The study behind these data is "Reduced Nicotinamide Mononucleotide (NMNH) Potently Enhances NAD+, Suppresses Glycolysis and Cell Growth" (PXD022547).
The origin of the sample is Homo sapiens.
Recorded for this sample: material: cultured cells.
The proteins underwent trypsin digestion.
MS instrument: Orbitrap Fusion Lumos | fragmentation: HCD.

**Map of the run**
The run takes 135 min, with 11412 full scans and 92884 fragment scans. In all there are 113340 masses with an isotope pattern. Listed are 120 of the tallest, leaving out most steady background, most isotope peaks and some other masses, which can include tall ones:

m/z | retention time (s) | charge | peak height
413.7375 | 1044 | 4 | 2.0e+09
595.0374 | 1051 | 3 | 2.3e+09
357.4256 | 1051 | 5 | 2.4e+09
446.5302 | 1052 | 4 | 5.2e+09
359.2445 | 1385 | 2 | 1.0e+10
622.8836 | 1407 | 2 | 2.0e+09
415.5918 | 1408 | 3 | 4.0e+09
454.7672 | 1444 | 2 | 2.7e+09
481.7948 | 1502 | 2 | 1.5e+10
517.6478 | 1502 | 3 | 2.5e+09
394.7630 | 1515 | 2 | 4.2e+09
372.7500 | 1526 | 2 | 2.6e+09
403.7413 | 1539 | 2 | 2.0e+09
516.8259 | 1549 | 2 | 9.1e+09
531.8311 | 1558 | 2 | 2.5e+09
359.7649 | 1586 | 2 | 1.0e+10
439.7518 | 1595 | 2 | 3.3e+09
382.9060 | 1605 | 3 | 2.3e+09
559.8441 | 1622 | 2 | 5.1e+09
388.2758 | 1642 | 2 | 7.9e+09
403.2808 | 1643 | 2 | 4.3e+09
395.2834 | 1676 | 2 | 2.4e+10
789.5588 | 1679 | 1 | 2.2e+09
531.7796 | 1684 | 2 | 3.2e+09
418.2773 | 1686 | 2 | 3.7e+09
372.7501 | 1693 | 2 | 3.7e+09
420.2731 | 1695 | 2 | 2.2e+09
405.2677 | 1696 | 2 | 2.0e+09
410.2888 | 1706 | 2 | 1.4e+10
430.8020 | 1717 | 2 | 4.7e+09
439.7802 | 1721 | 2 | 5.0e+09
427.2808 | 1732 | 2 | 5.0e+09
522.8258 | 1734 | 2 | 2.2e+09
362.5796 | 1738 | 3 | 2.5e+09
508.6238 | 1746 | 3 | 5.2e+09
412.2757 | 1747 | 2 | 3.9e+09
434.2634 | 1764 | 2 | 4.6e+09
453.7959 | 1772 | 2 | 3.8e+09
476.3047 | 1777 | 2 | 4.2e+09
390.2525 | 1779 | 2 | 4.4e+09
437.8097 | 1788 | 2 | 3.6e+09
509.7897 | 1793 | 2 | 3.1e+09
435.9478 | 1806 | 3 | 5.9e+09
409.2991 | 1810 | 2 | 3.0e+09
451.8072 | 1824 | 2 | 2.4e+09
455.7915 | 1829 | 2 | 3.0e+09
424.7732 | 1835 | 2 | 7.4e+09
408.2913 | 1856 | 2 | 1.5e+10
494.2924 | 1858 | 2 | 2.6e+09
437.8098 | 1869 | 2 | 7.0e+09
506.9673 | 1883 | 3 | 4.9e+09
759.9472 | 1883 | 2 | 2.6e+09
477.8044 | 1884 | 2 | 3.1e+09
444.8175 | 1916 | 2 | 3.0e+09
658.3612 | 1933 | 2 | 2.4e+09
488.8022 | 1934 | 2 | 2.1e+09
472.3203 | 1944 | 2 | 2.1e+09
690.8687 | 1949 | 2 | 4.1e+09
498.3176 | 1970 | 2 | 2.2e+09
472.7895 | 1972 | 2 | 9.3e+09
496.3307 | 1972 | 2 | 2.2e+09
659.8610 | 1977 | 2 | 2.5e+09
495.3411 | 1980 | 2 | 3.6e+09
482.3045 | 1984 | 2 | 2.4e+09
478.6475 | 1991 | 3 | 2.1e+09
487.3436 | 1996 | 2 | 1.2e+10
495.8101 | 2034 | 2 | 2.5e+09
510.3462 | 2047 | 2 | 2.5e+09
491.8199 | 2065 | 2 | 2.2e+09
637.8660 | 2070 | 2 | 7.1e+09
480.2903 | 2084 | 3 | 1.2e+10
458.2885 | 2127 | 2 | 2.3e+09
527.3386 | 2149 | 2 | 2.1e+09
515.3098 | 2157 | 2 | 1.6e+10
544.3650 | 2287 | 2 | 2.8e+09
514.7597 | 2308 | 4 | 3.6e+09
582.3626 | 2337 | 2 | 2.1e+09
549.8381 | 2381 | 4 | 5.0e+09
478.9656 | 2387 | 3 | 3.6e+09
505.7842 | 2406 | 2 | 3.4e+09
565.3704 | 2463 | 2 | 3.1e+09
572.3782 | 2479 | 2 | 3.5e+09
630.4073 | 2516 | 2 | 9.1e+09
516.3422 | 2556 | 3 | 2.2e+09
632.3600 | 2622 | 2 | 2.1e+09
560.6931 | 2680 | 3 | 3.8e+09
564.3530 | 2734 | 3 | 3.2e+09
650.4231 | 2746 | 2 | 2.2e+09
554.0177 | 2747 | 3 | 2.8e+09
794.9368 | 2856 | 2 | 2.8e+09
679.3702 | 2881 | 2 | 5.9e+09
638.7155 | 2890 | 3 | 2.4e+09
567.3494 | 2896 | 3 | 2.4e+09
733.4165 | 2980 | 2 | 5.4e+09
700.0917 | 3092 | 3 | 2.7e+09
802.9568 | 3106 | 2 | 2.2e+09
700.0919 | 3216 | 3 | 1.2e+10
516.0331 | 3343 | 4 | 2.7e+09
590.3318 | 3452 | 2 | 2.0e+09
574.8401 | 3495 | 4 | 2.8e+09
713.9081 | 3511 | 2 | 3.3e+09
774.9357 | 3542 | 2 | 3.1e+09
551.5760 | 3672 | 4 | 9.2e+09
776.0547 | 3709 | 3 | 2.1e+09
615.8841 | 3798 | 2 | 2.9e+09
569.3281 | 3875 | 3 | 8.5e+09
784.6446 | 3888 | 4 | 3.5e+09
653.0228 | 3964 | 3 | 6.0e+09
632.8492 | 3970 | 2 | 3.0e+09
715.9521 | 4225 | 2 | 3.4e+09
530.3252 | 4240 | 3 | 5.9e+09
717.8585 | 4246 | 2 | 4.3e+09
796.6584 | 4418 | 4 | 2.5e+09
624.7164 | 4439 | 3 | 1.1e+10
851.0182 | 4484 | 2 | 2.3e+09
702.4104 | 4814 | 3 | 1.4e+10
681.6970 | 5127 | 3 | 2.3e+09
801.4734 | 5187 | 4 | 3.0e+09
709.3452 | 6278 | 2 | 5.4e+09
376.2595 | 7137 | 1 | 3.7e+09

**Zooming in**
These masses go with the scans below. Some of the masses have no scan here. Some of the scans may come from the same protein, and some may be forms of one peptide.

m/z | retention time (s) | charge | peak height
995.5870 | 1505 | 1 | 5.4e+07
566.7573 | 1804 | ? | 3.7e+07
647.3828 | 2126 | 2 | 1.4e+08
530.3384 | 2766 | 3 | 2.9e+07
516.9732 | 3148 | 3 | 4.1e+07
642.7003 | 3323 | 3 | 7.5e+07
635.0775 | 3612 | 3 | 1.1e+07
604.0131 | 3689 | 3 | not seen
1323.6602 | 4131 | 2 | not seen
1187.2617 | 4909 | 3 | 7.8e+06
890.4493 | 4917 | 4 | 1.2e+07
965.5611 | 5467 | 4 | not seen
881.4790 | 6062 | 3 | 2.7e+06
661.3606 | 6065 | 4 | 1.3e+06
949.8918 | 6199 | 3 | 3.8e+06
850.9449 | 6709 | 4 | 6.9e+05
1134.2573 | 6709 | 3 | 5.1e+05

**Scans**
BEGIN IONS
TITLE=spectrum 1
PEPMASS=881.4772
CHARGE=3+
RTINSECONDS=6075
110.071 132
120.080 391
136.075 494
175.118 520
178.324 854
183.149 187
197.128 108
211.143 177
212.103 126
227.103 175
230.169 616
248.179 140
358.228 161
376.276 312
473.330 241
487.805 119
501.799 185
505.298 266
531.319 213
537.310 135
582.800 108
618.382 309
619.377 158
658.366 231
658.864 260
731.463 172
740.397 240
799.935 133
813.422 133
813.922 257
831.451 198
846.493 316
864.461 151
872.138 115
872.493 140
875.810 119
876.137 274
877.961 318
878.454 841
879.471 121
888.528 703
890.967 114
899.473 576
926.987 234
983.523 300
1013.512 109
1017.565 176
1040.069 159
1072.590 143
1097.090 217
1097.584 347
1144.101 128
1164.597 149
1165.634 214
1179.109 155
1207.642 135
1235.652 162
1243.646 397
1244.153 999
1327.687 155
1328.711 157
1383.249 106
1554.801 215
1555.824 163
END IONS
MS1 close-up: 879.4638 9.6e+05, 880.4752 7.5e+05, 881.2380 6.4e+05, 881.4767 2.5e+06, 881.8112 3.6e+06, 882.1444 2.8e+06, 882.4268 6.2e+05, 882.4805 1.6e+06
ID: (tmt)-GAFLIDRSPEYFEPILNYLR, probability 99%
Source protein: BTB/POZ domain-containing protein KCTD9 (KCTD9, Q7L273)
Peak assignments:
- imm(F), 120.080
- imm(Y), 136.075
- y1, 175.118
- intact tag, 230.169
- b2, 358.228
- b7^2, 501.799
- b3, 505.298
- b4, 618.382
- b10^2, 658.366
- b10^2 13C, 658.864
- b5, 731.463
- b12^2, 813.422
- b12^2 13C, 813.922
- b6, 846.493
- parent-NH3^3, 875.810
- parent-NH3^3 13C, 876.137
- b13^2, 877.961
- y7, 888.528
- y8, 1017.565
- b8-NH3, 1072.590
- y10, 1327.687

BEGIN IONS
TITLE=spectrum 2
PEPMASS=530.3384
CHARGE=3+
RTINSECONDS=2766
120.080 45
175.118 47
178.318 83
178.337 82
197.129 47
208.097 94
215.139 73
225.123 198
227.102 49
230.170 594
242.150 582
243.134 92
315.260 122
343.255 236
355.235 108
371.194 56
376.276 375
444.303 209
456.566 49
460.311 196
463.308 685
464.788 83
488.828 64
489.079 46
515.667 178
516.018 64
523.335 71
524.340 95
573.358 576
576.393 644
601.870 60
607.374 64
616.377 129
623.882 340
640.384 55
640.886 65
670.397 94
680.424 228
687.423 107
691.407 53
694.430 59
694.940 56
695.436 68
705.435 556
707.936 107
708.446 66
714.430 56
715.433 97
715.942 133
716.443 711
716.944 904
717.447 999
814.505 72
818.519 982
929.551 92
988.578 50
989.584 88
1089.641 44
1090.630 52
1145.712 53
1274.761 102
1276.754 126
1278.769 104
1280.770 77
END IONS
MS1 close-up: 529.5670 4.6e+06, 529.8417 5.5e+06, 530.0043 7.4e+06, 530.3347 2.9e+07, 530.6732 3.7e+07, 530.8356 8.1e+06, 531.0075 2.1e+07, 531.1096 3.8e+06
ID: (tmt)-LTPEWK(tmt)K(tmt), probability 98%
Source protein: Protein disulfide-isomerase A6 (PDIA6, Q15084)
Peak assignments:
- intact tag, 230.170
- a1, 315.260
- b1, 343.255
- y1, 376.276
- b2, 444.303
- y3^2, 460.311
- parent-H2O^3, 524.340
- y5^2, 573.358
- b6^2, 607.374
- y6^2, 623.882
- b4, 670.397
- y5, 1145.712

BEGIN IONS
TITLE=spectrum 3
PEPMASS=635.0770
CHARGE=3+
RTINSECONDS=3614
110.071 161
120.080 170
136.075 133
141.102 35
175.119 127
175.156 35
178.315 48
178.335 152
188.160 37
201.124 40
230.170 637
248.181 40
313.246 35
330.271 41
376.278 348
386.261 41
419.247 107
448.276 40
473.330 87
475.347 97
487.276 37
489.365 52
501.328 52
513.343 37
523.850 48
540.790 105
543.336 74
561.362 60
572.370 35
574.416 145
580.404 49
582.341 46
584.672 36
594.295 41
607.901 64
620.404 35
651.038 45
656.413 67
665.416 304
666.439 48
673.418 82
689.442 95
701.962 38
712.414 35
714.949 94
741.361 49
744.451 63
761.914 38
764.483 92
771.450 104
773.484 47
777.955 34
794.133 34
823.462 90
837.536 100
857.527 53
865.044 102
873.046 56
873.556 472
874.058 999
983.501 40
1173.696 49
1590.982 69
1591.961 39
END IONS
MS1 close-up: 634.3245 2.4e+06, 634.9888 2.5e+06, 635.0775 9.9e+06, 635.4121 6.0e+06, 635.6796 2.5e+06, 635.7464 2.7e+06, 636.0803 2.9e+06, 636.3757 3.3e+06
ID: (tmt)-K(lac)AATALK(tmt)DVVK(tmt), probability 65%
Source protein: Protein disulfide-isomerase A6 (PDIA6, Q15084), if the peptide is right
Peak assignments:
- intact tag, 230.170
- y1, 376.278
- a2, 473.330
- y2, 475.347
- b2, 501.328
- y5^2, 523.850
- b3, 572.370
- y3, 574.416
- y6^2, 580.404
- b7^2, 607.901
- b8-H2O^2, 656.413
- b8^2, 665.416
- y8^2, 666.439
- b4, 673.418
- y4, 689.442
- y9^2, 701.962
- b9^2, 714.949
- b5, 744.451
- b10^2, 764.483
- b6, 857.527

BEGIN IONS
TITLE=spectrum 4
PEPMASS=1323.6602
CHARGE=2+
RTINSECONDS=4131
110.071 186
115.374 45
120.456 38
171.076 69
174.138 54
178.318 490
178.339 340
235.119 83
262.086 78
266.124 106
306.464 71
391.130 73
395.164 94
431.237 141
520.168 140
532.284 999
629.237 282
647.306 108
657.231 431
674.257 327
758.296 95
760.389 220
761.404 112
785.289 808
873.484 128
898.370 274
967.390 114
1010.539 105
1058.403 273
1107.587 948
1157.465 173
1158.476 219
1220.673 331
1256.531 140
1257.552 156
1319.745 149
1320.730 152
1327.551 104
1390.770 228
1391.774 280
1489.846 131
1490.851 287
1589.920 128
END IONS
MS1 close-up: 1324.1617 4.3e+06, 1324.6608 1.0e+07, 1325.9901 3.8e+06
ID: TC(cam)EEHQLC(cam)VVAVLPHILDTGAAGR, probability 99%
Source protein: Protein disulfide-isomerase A6 (PDIA6, Q15084)
Peak assignments:
- imm(H), 110.071
- int. PH, 235.119
- b2, 262.086
- int. HQ, 266.124
- b3, 391.130
- int. EHQ, 395.164
- y5, 431.237
- b4, 520.168
- y6, 532.284
- a5, 629.237
- y7, 647.306
- b5, 657.231
- y8, 760.389
- b6, 785.289
- y9, 873.484
- b7, 898.370
- y10, 1010.539
- b8, 1058.403
- y11, 1107.587
- b9, 1157.465
- b9 13C, 1158.476
- y12, 1220.673
- b10, 1256.531
- y13, 1319.745
- y14, 1390.770
- y14 13C, 1391.774
- y15, 1489.846

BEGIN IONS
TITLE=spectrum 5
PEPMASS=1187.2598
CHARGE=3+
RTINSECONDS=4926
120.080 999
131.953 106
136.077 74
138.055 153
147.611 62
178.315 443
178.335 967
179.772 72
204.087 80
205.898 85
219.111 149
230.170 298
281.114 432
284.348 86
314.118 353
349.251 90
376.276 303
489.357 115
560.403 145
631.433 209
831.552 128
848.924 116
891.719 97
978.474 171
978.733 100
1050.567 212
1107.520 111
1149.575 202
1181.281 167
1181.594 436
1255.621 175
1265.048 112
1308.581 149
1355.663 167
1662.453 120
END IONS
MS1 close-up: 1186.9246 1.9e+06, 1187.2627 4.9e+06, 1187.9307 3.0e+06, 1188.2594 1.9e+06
ID: unidentified

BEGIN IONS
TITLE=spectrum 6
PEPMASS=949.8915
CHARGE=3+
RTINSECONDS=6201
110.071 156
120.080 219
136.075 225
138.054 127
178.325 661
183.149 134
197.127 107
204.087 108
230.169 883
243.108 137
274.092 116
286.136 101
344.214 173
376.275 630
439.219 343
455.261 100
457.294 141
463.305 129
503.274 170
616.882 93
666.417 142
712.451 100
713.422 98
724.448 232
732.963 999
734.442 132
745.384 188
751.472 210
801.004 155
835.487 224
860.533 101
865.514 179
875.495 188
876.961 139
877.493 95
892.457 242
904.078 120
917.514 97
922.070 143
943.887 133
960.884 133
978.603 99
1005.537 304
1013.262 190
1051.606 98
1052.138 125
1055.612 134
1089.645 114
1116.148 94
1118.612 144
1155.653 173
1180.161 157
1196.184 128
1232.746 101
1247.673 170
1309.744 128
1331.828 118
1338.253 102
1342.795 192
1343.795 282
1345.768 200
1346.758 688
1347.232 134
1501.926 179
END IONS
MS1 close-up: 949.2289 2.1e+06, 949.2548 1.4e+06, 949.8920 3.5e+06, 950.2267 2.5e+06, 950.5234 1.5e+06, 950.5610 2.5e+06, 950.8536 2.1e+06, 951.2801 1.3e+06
ID: (tmt)-NIC(cam)QFLLEVGIVK(tmt)EEQLK(tmt), probability 99%
Source protein: Eukaryotic translation initiation factor 1b (EIF1B, O60739)
Peak assignments:
- imm(F), 120.080
- intact tag, 230.169
- b1, 344.214
- y1, 376.275
- b2, 457.294
- y6^2, 616.882
- y7^2, 666.417
- b4, 745.384
- y9^2, 751.472
- y10^2, 801.004
- y17^3, 835.487
- y11^2, 865.514
- y5, 875.495
- b5, 892.457
- y12^2, 922.070
- parent-H2O^3, 943.887
- y13^2, 978.603
- b6, 1005.537
- b14^2, 1051.606
- y14^2, 1052.138
- b15^2, 1116.148
- b7, 1118.612
- b16^2, 1180.161
- y16^2, 1196.184
- y6, 1232.746
- b8, 1247.673
- y7, 1331.828
- b9, 1346.758
- y9, 1501.926

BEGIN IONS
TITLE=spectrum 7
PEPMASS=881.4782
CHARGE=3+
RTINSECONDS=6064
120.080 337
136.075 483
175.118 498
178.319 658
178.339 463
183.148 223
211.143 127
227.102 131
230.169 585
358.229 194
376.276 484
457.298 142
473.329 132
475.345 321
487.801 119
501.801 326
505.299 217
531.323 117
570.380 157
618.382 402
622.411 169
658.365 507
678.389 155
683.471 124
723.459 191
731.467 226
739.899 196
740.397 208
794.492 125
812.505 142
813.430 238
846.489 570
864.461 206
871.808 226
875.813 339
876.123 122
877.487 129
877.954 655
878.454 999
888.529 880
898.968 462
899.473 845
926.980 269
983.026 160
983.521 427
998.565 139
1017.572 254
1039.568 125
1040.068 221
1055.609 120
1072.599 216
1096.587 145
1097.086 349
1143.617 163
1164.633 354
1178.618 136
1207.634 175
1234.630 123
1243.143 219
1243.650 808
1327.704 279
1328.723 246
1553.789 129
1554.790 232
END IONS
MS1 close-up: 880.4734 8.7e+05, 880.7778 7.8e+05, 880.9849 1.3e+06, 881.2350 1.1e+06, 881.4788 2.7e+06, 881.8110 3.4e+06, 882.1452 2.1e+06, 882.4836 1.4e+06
Same precursor as scan 1 and at about the same time. The peaks in common include scan 1's b7^2, b10^2, b12^2, b13^2, y1, y7, y8 and y10.
ID: (tmt)-GAFLIDRSPEYFEPILNYLR, probability 99%
Source protein: BTB/POZ domain-containing protein KCTD9 (KCTD9, Q7L273)
Peak assignments:
- imm(F), 120.080
- imm(Y), 136.075
- y1, 175.118
- int. PI-CO, 183.148
- int. PI, 211.143
- int. PE, 227.102
- intact tag, 230.169
- b2, 358.229
- b7^2, 501.801
- b3, 505.299
- b4, 618.382
- b10^2, 658.365
- y5, 678.389
- b5, 731.467
- b11^2, 739.899
- b11^2 13C, 740.397
- b12^2, 813.430
- b6, 846.489
- parent-NH3^3, 875.813
- b13^2, 877.954
- b13^2 13C, 878.454
- y7, 888.529
- y14^2, 898.968
- y14^2 13C, 899.473
- b15^2, 983.026
- y8, 1017.572
- b16^2, 1039.568
- b16^2 13C, 1040.068
- b8-NH3, 1072.599
- b17^2, 1096.587
- b17^2 13C, 1097.086
- y9, 1164.633
- y19^2, 1178.618
- y10, 1327.704
- y12, 1553.789
- y12 13C, 1554.790

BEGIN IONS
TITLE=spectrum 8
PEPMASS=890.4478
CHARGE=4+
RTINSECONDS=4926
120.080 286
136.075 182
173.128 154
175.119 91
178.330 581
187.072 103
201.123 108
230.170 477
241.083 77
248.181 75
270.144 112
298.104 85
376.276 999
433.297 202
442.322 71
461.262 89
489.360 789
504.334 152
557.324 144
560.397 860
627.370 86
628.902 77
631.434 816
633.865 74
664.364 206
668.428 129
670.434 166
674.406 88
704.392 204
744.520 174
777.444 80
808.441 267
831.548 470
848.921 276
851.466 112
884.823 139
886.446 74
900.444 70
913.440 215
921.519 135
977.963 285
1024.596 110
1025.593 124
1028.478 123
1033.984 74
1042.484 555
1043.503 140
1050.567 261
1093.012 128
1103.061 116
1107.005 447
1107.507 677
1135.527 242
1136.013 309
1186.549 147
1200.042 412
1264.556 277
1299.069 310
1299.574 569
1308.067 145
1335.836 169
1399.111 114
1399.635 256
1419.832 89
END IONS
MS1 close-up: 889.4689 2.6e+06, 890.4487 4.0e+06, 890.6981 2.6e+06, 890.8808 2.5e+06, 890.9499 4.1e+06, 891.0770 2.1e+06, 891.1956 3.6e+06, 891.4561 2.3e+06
ID: (tmt)-GLSASYLEPDRYDEEEEGEESISLAAIK(tmt), probability 99%
Source protein: RNA polymerase-associated protein LEO1 (LEO1, Q8WVC0)
Peak assignments:
- imm(Y), 136.075
- int. LS-CO, 173.128
- int. EG, 187.072
- int. LS, 201.123
- intact tag, 230.170
- y1, 376.276
- y2, 489.360
- y3, 560.397
- b5-H2O, 627.370
- y4, 631.434
- y5, 744.520
- b6, 808.441
- y6, 831.548
- b13^2, 848.921
- b14^2, 913.440
- b7, 921.519
- b15^2, 977.963
- b16^2, 1042.484
- b8, 1050.567
- b17^2, 1107.005
- b17^2 13C, 1107.507
- b18^2, 1135.527
- b19^2, 1200.042
- b20^2, 1264.556
- b21-H2O^2, 1299.069
- b21-NH3^2, 1299.574
- b21^2, 1308.067
- b23-NH3^2, 1399.635

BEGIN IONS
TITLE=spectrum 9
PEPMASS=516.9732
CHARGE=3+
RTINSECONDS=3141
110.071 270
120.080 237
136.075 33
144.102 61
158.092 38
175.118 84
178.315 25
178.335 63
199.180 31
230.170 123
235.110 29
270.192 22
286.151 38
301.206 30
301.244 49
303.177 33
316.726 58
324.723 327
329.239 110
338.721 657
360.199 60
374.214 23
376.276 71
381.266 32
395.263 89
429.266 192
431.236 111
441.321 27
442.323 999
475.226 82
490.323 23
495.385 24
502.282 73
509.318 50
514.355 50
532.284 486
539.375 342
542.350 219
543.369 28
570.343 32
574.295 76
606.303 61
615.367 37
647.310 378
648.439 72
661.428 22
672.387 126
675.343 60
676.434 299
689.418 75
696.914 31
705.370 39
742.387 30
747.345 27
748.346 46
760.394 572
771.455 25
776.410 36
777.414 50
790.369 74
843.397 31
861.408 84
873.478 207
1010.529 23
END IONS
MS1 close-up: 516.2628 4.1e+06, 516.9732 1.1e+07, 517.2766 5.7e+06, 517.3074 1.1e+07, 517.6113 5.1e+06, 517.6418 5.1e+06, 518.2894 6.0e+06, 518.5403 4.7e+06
Compared with scan 4, the neutral mass is about 1097.41 Da lighter. Shared peaks include that scan's y5, y6, y7, y8, y9 and y10.
ID: (tmt)-VLPHILDTGAAGR, probability 99%
Source protein: Protein disulfide-isomerase A6 (PDIA6, Q15084)
Peak assignments:
- imm(H), 110.071
- y1-NH3, 158.092
- y1, 175.118
- intact tag, 230.170
- y3-NH3, 286.151
- a1, 301.244
- y3, 303.177
- b1, 329.239
- b4^2, 338.721
- y4, 374.214
- b5^2, 395.263
- y5, 431.236
- b2, 442.323
- b7^2, 509.318
- y6, 532.284
- b3, 539.375
- y7, 647.310
- a4, 648.439
- b4, 676.434
- y8-H2O, 742.387
- y8, 760.394
- y9, 873.478
- y10, 1010.529

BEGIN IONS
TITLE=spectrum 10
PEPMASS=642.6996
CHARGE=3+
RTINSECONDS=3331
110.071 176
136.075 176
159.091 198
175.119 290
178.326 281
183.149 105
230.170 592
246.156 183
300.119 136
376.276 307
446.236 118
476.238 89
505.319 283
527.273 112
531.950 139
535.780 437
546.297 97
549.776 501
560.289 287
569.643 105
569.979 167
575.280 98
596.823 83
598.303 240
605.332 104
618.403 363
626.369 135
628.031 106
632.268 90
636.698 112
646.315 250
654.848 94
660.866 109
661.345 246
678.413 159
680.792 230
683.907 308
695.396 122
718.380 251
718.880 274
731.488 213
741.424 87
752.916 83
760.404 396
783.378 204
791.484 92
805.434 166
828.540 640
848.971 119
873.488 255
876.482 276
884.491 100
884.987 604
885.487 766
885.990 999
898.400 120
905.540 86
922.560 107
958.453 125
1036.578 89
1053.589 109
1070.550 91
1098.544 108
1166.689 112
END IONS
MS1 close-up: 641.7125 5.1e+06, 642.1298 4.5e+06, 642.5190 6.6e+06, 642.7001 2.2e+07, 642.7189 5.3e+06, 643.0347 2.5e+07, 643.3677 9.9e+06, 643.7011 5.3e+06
ID: (tmt)-SQDTVLMNLYK(tmt)R, probability 99%
Source protein: Pre-rRNA-processing protein TSR1 homolog (TSR1, Q2NL82)
Peak assignments:
- imm(Y), 136.075
- y1, 175.119
- intact tag, 230.170
- b3, 560.289
- parent-H2O^3, 636.698
- b4, 661.345
- y3-NH3, 678.413
- y9^2, 683.907
- y10^2, 741.424
- b5, 760.404
- y4-NH3, 791.484
- y11^2, 805.434
- b6, 873.488
- b11^2, 876.482
- y5-NH3, 905.540
- y5, 922.560
- y6-NH3, 1036.578
- y6, 1053.589
- y7, 1166.689

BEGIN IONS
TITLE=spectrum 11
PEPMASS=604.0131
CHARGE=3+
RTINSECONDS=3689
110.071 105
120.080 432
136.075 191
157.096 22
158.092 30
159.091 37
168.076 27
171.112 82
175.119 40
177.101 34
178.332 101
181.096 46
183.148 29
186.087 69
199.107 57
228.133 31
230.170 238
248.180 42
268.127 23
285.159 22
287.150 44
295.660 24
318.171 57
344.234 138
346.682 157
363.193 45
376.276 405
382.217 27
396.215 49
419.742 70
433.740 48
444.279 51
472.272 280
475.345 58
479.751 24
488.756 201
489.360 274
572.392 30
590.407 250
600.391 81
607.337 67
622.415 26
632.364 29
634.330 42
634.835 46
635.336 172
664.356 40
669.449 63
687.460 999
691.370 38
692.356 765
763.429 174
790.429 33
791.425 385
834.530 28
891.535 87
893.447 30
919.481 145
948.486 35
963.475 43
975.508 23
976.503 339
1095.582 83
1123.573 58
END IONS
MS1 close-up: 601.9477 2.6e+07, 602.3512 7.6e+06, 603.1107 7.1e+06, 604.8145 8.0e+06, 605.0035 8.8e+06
ID: (tmt)-GGQYGVQGFPTIK(tmt), probability 99%
Source protein: Protein disulfide-isomerase A6 (PDIA6, Q15084)
Peak assignments:
- imm(F), 120.080
- imm(Y), 136.075
- int. GV, 157.096
- int. GQ-CO, 158.092
- int. PT-CO, 171.112
- int. PT-H2O, 181.096
- int. GQ, 186.087
- int. PT, 199.107
- int. VQ, 228.133
- intact tag, 230.170
- y4^2, 344.234
- y1, 376.276
- a3, 444.279
- b3, 472.272
- y2, 489.360
- y3-H2O, 572.392
- y3, 590.407
- a4, 607.337
- b4, 635.336
- y4-H2O, 669.449
- y4, 687.460
- b5, 692.356
- a6, 763.429
- b6, 791.425
- y5, 834.530
- b7, 919.481
- b8, 976.503
- a9, 1095.582
- b9, 1123.573

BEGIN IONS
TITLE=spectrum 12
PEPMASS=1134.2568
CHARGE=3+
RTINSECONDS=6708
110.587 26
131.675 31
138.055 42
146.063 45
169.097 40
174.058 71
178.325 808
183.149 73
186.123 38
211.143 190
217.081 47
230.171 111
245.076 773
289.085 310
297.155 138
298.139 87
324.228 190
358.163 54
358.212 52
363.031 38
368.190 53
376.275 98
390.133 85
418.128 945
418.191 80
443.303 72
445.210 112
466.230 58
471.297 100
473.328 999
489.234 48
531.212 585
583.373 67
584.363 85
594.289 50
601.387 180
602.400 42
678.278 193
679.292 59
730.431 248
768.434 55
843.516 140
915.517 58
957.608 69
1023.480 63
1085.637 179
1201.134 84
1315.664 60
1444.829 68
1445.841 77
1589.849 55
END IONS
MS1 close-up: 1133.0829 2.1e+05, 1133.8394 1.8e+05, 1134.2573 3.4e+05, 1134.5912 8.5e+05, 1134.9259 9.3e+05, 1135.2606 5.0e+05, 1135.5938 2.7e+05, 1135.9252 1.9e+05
ID: (ac)-MDELFPLIFPAEPAQASGPYVEIIEQPK(tmt), probability 90%
Source protein: Transcription factor p65 (RELA, Q04206)
Peak assignments:
- a1, 146.063
- int. PA, 169.097
- b1, 174.058
- int. PL-CO, 183.149
- int. PL, 211.143
- int. DE-CO, 217.081
- intact tag, 230.171
- int. DE, 245.076
- b2, 289.085
- int. PAQ, 297.155
- int. PAE, 298.139
- int. PLI, 324.228
- int. DEL, 358.163
- int. LFP, 358.212
- int. PAQA, 368.190
- y1, 376.275
- a3, 390.133
- b3, 418.128
- int. FPAE, 445.210
- int. PAEPA, 466.230
- int. LFPL, 471.297
- y2, 473.328
- int. PYVE, 489.234
- b4, 531.212
- y3-H2O, 583.373
- y3-NH3, 584.363
- int. PAEPAQ, 594.289
- y3, 601.387
- b5, 678.278
- y4, 730.431
- y5, 843.516
- y7, 1085.637
- y10, 1444.829
- y10 13C, 1445.841

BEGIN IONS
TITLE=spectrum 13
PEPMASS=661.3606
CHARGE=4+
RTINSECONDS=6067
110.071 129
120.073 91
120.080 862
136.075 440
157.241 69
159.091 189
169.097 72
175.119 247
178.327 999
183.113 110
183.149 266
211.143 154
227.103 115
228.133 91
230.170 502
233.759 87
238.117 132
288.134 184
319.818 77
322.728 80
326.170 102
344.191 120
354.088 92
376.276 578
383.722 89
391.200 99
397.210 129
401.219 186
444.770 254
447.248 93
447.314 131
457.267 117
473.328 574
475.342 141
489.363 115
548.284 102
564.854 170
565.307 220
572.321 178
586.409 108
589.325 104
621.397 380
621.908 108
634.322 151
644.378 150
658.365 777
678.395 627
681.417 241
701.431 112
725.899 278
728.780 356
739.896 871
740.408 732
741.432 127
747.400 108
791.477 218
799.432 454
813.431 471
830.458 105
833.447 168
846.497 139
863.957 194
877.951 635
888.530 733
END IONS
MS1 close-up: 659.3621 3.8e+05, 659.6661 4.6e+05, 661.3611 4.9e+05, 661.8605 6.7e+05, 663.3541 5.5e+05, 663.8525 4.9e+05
The same neutral mass as scan 7, at another charge and at about the same time. The peaks in common include that scan's b6, b10^2, b11^2, b12^2, b13^2, y1, y5 and y7.
ID: (tmt)-GAFLIDRSPEYFEPILNYLR, probability 90%
Source protein: BTB/POZ domain-containing protein KCTD9 (KCTD9, Q7L273)
Peak assignments:
- imm(F), 120.080
- imm(Y), 136.075
- y1, 175.119
- intact tag, 230.170
- int. LNY, 391.200
- y7^2, 444.770
- y4-NH3, 548.284
- y4, 565.307
- b10^2, 658.365
- y5, 678.395
- b11^2, 739.896
- y6, 791.477
- b12^2, 813.431
- b6, 846.497
- b13^2, 877.951
- y7, 888.530

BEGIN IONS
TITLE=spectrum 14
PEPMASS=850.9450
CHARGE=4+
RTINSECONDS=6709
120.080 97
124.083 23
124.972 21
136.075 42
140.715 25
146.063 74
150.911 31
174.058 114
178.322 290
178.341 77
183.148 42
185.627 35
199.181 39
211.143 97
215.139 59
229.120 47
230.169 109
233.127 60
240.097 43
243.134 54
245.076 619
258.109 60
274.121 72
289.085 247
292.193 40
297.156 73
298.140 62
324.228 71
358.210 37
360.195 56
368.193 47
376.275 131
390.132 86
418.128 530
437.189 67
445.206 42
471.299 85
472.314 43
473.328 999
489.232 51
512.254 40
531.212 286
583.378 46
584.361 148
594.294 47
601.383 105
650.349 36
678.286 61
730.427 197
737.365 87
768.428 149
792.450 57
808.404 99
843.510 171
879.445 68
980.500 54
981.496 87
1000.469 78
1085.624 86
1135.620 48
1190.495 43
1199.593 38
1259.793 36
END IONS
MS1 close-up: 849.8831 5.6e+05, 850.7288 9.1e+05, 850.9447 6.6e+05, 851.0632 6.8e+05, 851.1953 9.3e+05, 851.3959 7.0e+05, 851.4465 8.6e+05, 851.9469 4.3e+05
The same neutral mass as scan 12, at another charge and at about the same time. Shared peaks include scan 12's b3, b4, b5, y1, y2, y3, y4 and y5.
ID: (ac)-MDELFPLIFPAEPAQASGPYVEIIEQPK(tmt), probability 90%
Source protein: Transcription factor p65 (RELA, Q04206)
Peak assignments:
- imm(F), 120.080
- imm(Y), 136.075
- a1, 146.063
- b1, 174.058
- int. PL-CO, 183.148
- int. PL, 211.143
- int. EL-CO, 215.139
- int. VE, 229.120
- intact tag, 230.169
- int. EQ-H2O, 240.097
- int. EL, 243.134
- int. DE, 245.076
- int. EQ, 258.109
- b2, 289.085
- int. PAQ, 297.156
- int. PAE, 298.140
- int. PLI, 324.228
- int. LFP, 358.210
- int. PAQA, 368.193
- y1, 376.275
- a3, 390.132
- b3, 418.128
- int. FPAE, 445.206
- int. LFPL, 471.299
- y2, 473.328
- int. PYVE, 489.232
- b4, 531.212
- y3-H2O, 583.378
- y3-NH3, 584.361
- y3, 601.383
- b5, 678.286
- y4, 730.427
- y5, 843.510

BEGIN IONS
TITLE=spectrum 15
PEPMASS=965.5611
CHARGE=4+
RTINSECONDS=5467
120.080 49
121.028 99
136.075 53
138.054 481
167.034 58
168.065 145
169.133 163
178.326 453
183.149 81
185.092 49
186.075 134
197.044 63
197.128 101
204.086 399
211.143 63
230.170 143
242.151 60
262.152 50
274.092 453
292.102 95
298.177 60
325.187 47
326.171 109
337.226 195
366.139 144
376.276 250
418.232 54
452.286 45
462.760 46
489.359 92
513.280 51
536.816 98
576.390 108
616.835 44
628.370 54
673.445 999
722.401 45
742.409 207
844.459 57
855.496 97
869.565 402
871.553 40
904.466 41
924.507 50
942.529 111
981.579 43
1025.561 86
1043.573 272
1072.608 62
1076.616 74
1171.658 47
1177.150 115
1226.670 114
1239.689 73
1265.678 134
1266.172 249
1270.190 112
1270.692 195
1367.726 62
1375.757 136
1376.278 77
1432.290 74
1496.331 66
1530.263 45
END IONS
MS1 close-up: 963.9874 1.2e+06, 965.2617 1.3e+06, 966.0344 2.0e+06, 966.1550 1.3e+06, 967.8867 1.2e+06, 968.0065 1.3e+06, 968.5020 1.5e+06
ID: (tmt)-MGPLNISTPVEPVAASK(tmt)SDVSPIIQPVPSIK(tmt), probability 99%
Source protein: Ubiquitin carboxyl-terminal hydrolase 8 (USP8, P40818)
Peak assignments:
- intact tag, 230.170
- int. VAA, 242.151
- int. TPV, 298.177
- int. PLN, 325.187
- int. PVE, 326.171
- y4^2, 337.226
- y1, 376.276
- b2, 418.232
- int. PIIQ, 452.286
- y2, 489.359
- y3, 576.390
- b4, 628.370
- y4, 673.445
- b5, 742.409
- b6, 855.496
- y6, 869.565
- b7-H2O, 924.507
- b7, 942.529
- b8-H2O, 1025.561
- b8, 1043.573
- b19^2, 1177.150
- b20^2, 1226.670
- b10, 1239.689
- b21^2, 1270.190
- b21^2 13C, 1270.692

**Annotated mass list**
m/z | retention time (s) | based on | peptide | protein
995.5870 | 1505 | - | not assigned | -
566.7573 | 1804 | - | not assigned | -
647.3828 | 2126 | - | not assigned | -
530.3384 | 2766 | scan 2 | (tmt)-LTPEWK(tmt)K(tmt) | PDIA6
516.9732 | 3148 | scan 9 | (tmt)-VLPHILDTGAAGR | PDIA6
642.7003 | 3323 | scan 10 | (tmt)-SQDTVLMNLYK(tmt)R | TSR1
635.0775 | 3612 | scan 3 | (tmt)-K(lac)AATALK(tmt)DVVK(tmt) (uncertain) | PDIA6, if the peptide is right
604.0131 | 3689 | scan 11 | (tmt)-GGQYGVQGFPTIK(tmt) | PDIA6
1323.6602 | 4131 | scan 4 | TC(cam)EEHQLC(cam)VVAVLPHILDTGAAGR | PDIA6
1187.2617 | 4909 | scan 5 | not assigned | -
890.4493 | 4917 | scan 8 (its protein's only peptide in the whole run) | (tmt)-GLSASYLEPDRYDEEEEGEESISLAAIK(tmt) | LEO1 (rests on one peptide)
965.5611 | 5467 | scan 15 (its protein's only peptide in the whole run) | (tmt)-MGPLNISTPVEPVAASK(tmt)SDVSPIIQPVPSIK(tmt) | USP8 (rests on one peptide)
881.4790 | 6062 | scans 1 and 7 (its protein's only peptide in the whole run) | (tmt)-GAFLIDRSPEYFEPILNYLR | KCTD9 (rests on one peptide)
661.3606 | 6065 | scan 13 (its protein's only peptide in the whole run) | (tmt)-GAFLIDRSPEYFEPILNYLR | KCTD9 (rests on one peptide)
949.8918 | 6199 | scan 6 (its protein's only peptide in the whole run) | (tmt)-NIC(cam)QFLLEVGIVK(tmt)EEQLK(tmt) | EIF1B (rests on one peptide)
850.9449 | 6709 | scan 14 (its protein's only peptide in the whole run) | (ac)-MDELFPLIFPAEPAQASGPYVEIIEQPK(tmt) | RELA (rests on one peptide)
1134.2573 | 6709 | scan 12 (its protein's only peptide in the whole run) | (ac)-MDELFPLIFPAEPAQASGPYVEIIEQPK(tmt) | RELA (rests on one peptide)

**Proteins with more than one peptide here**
- Scans 2, 4, 9 and 11: 4 peptides of Protein disulfide-isomerase A6 (PDIA6, Q15084). These scans cover residues 61-67, 90-102 and 290-313 of its 440 residues. Scan 3 may belong here too.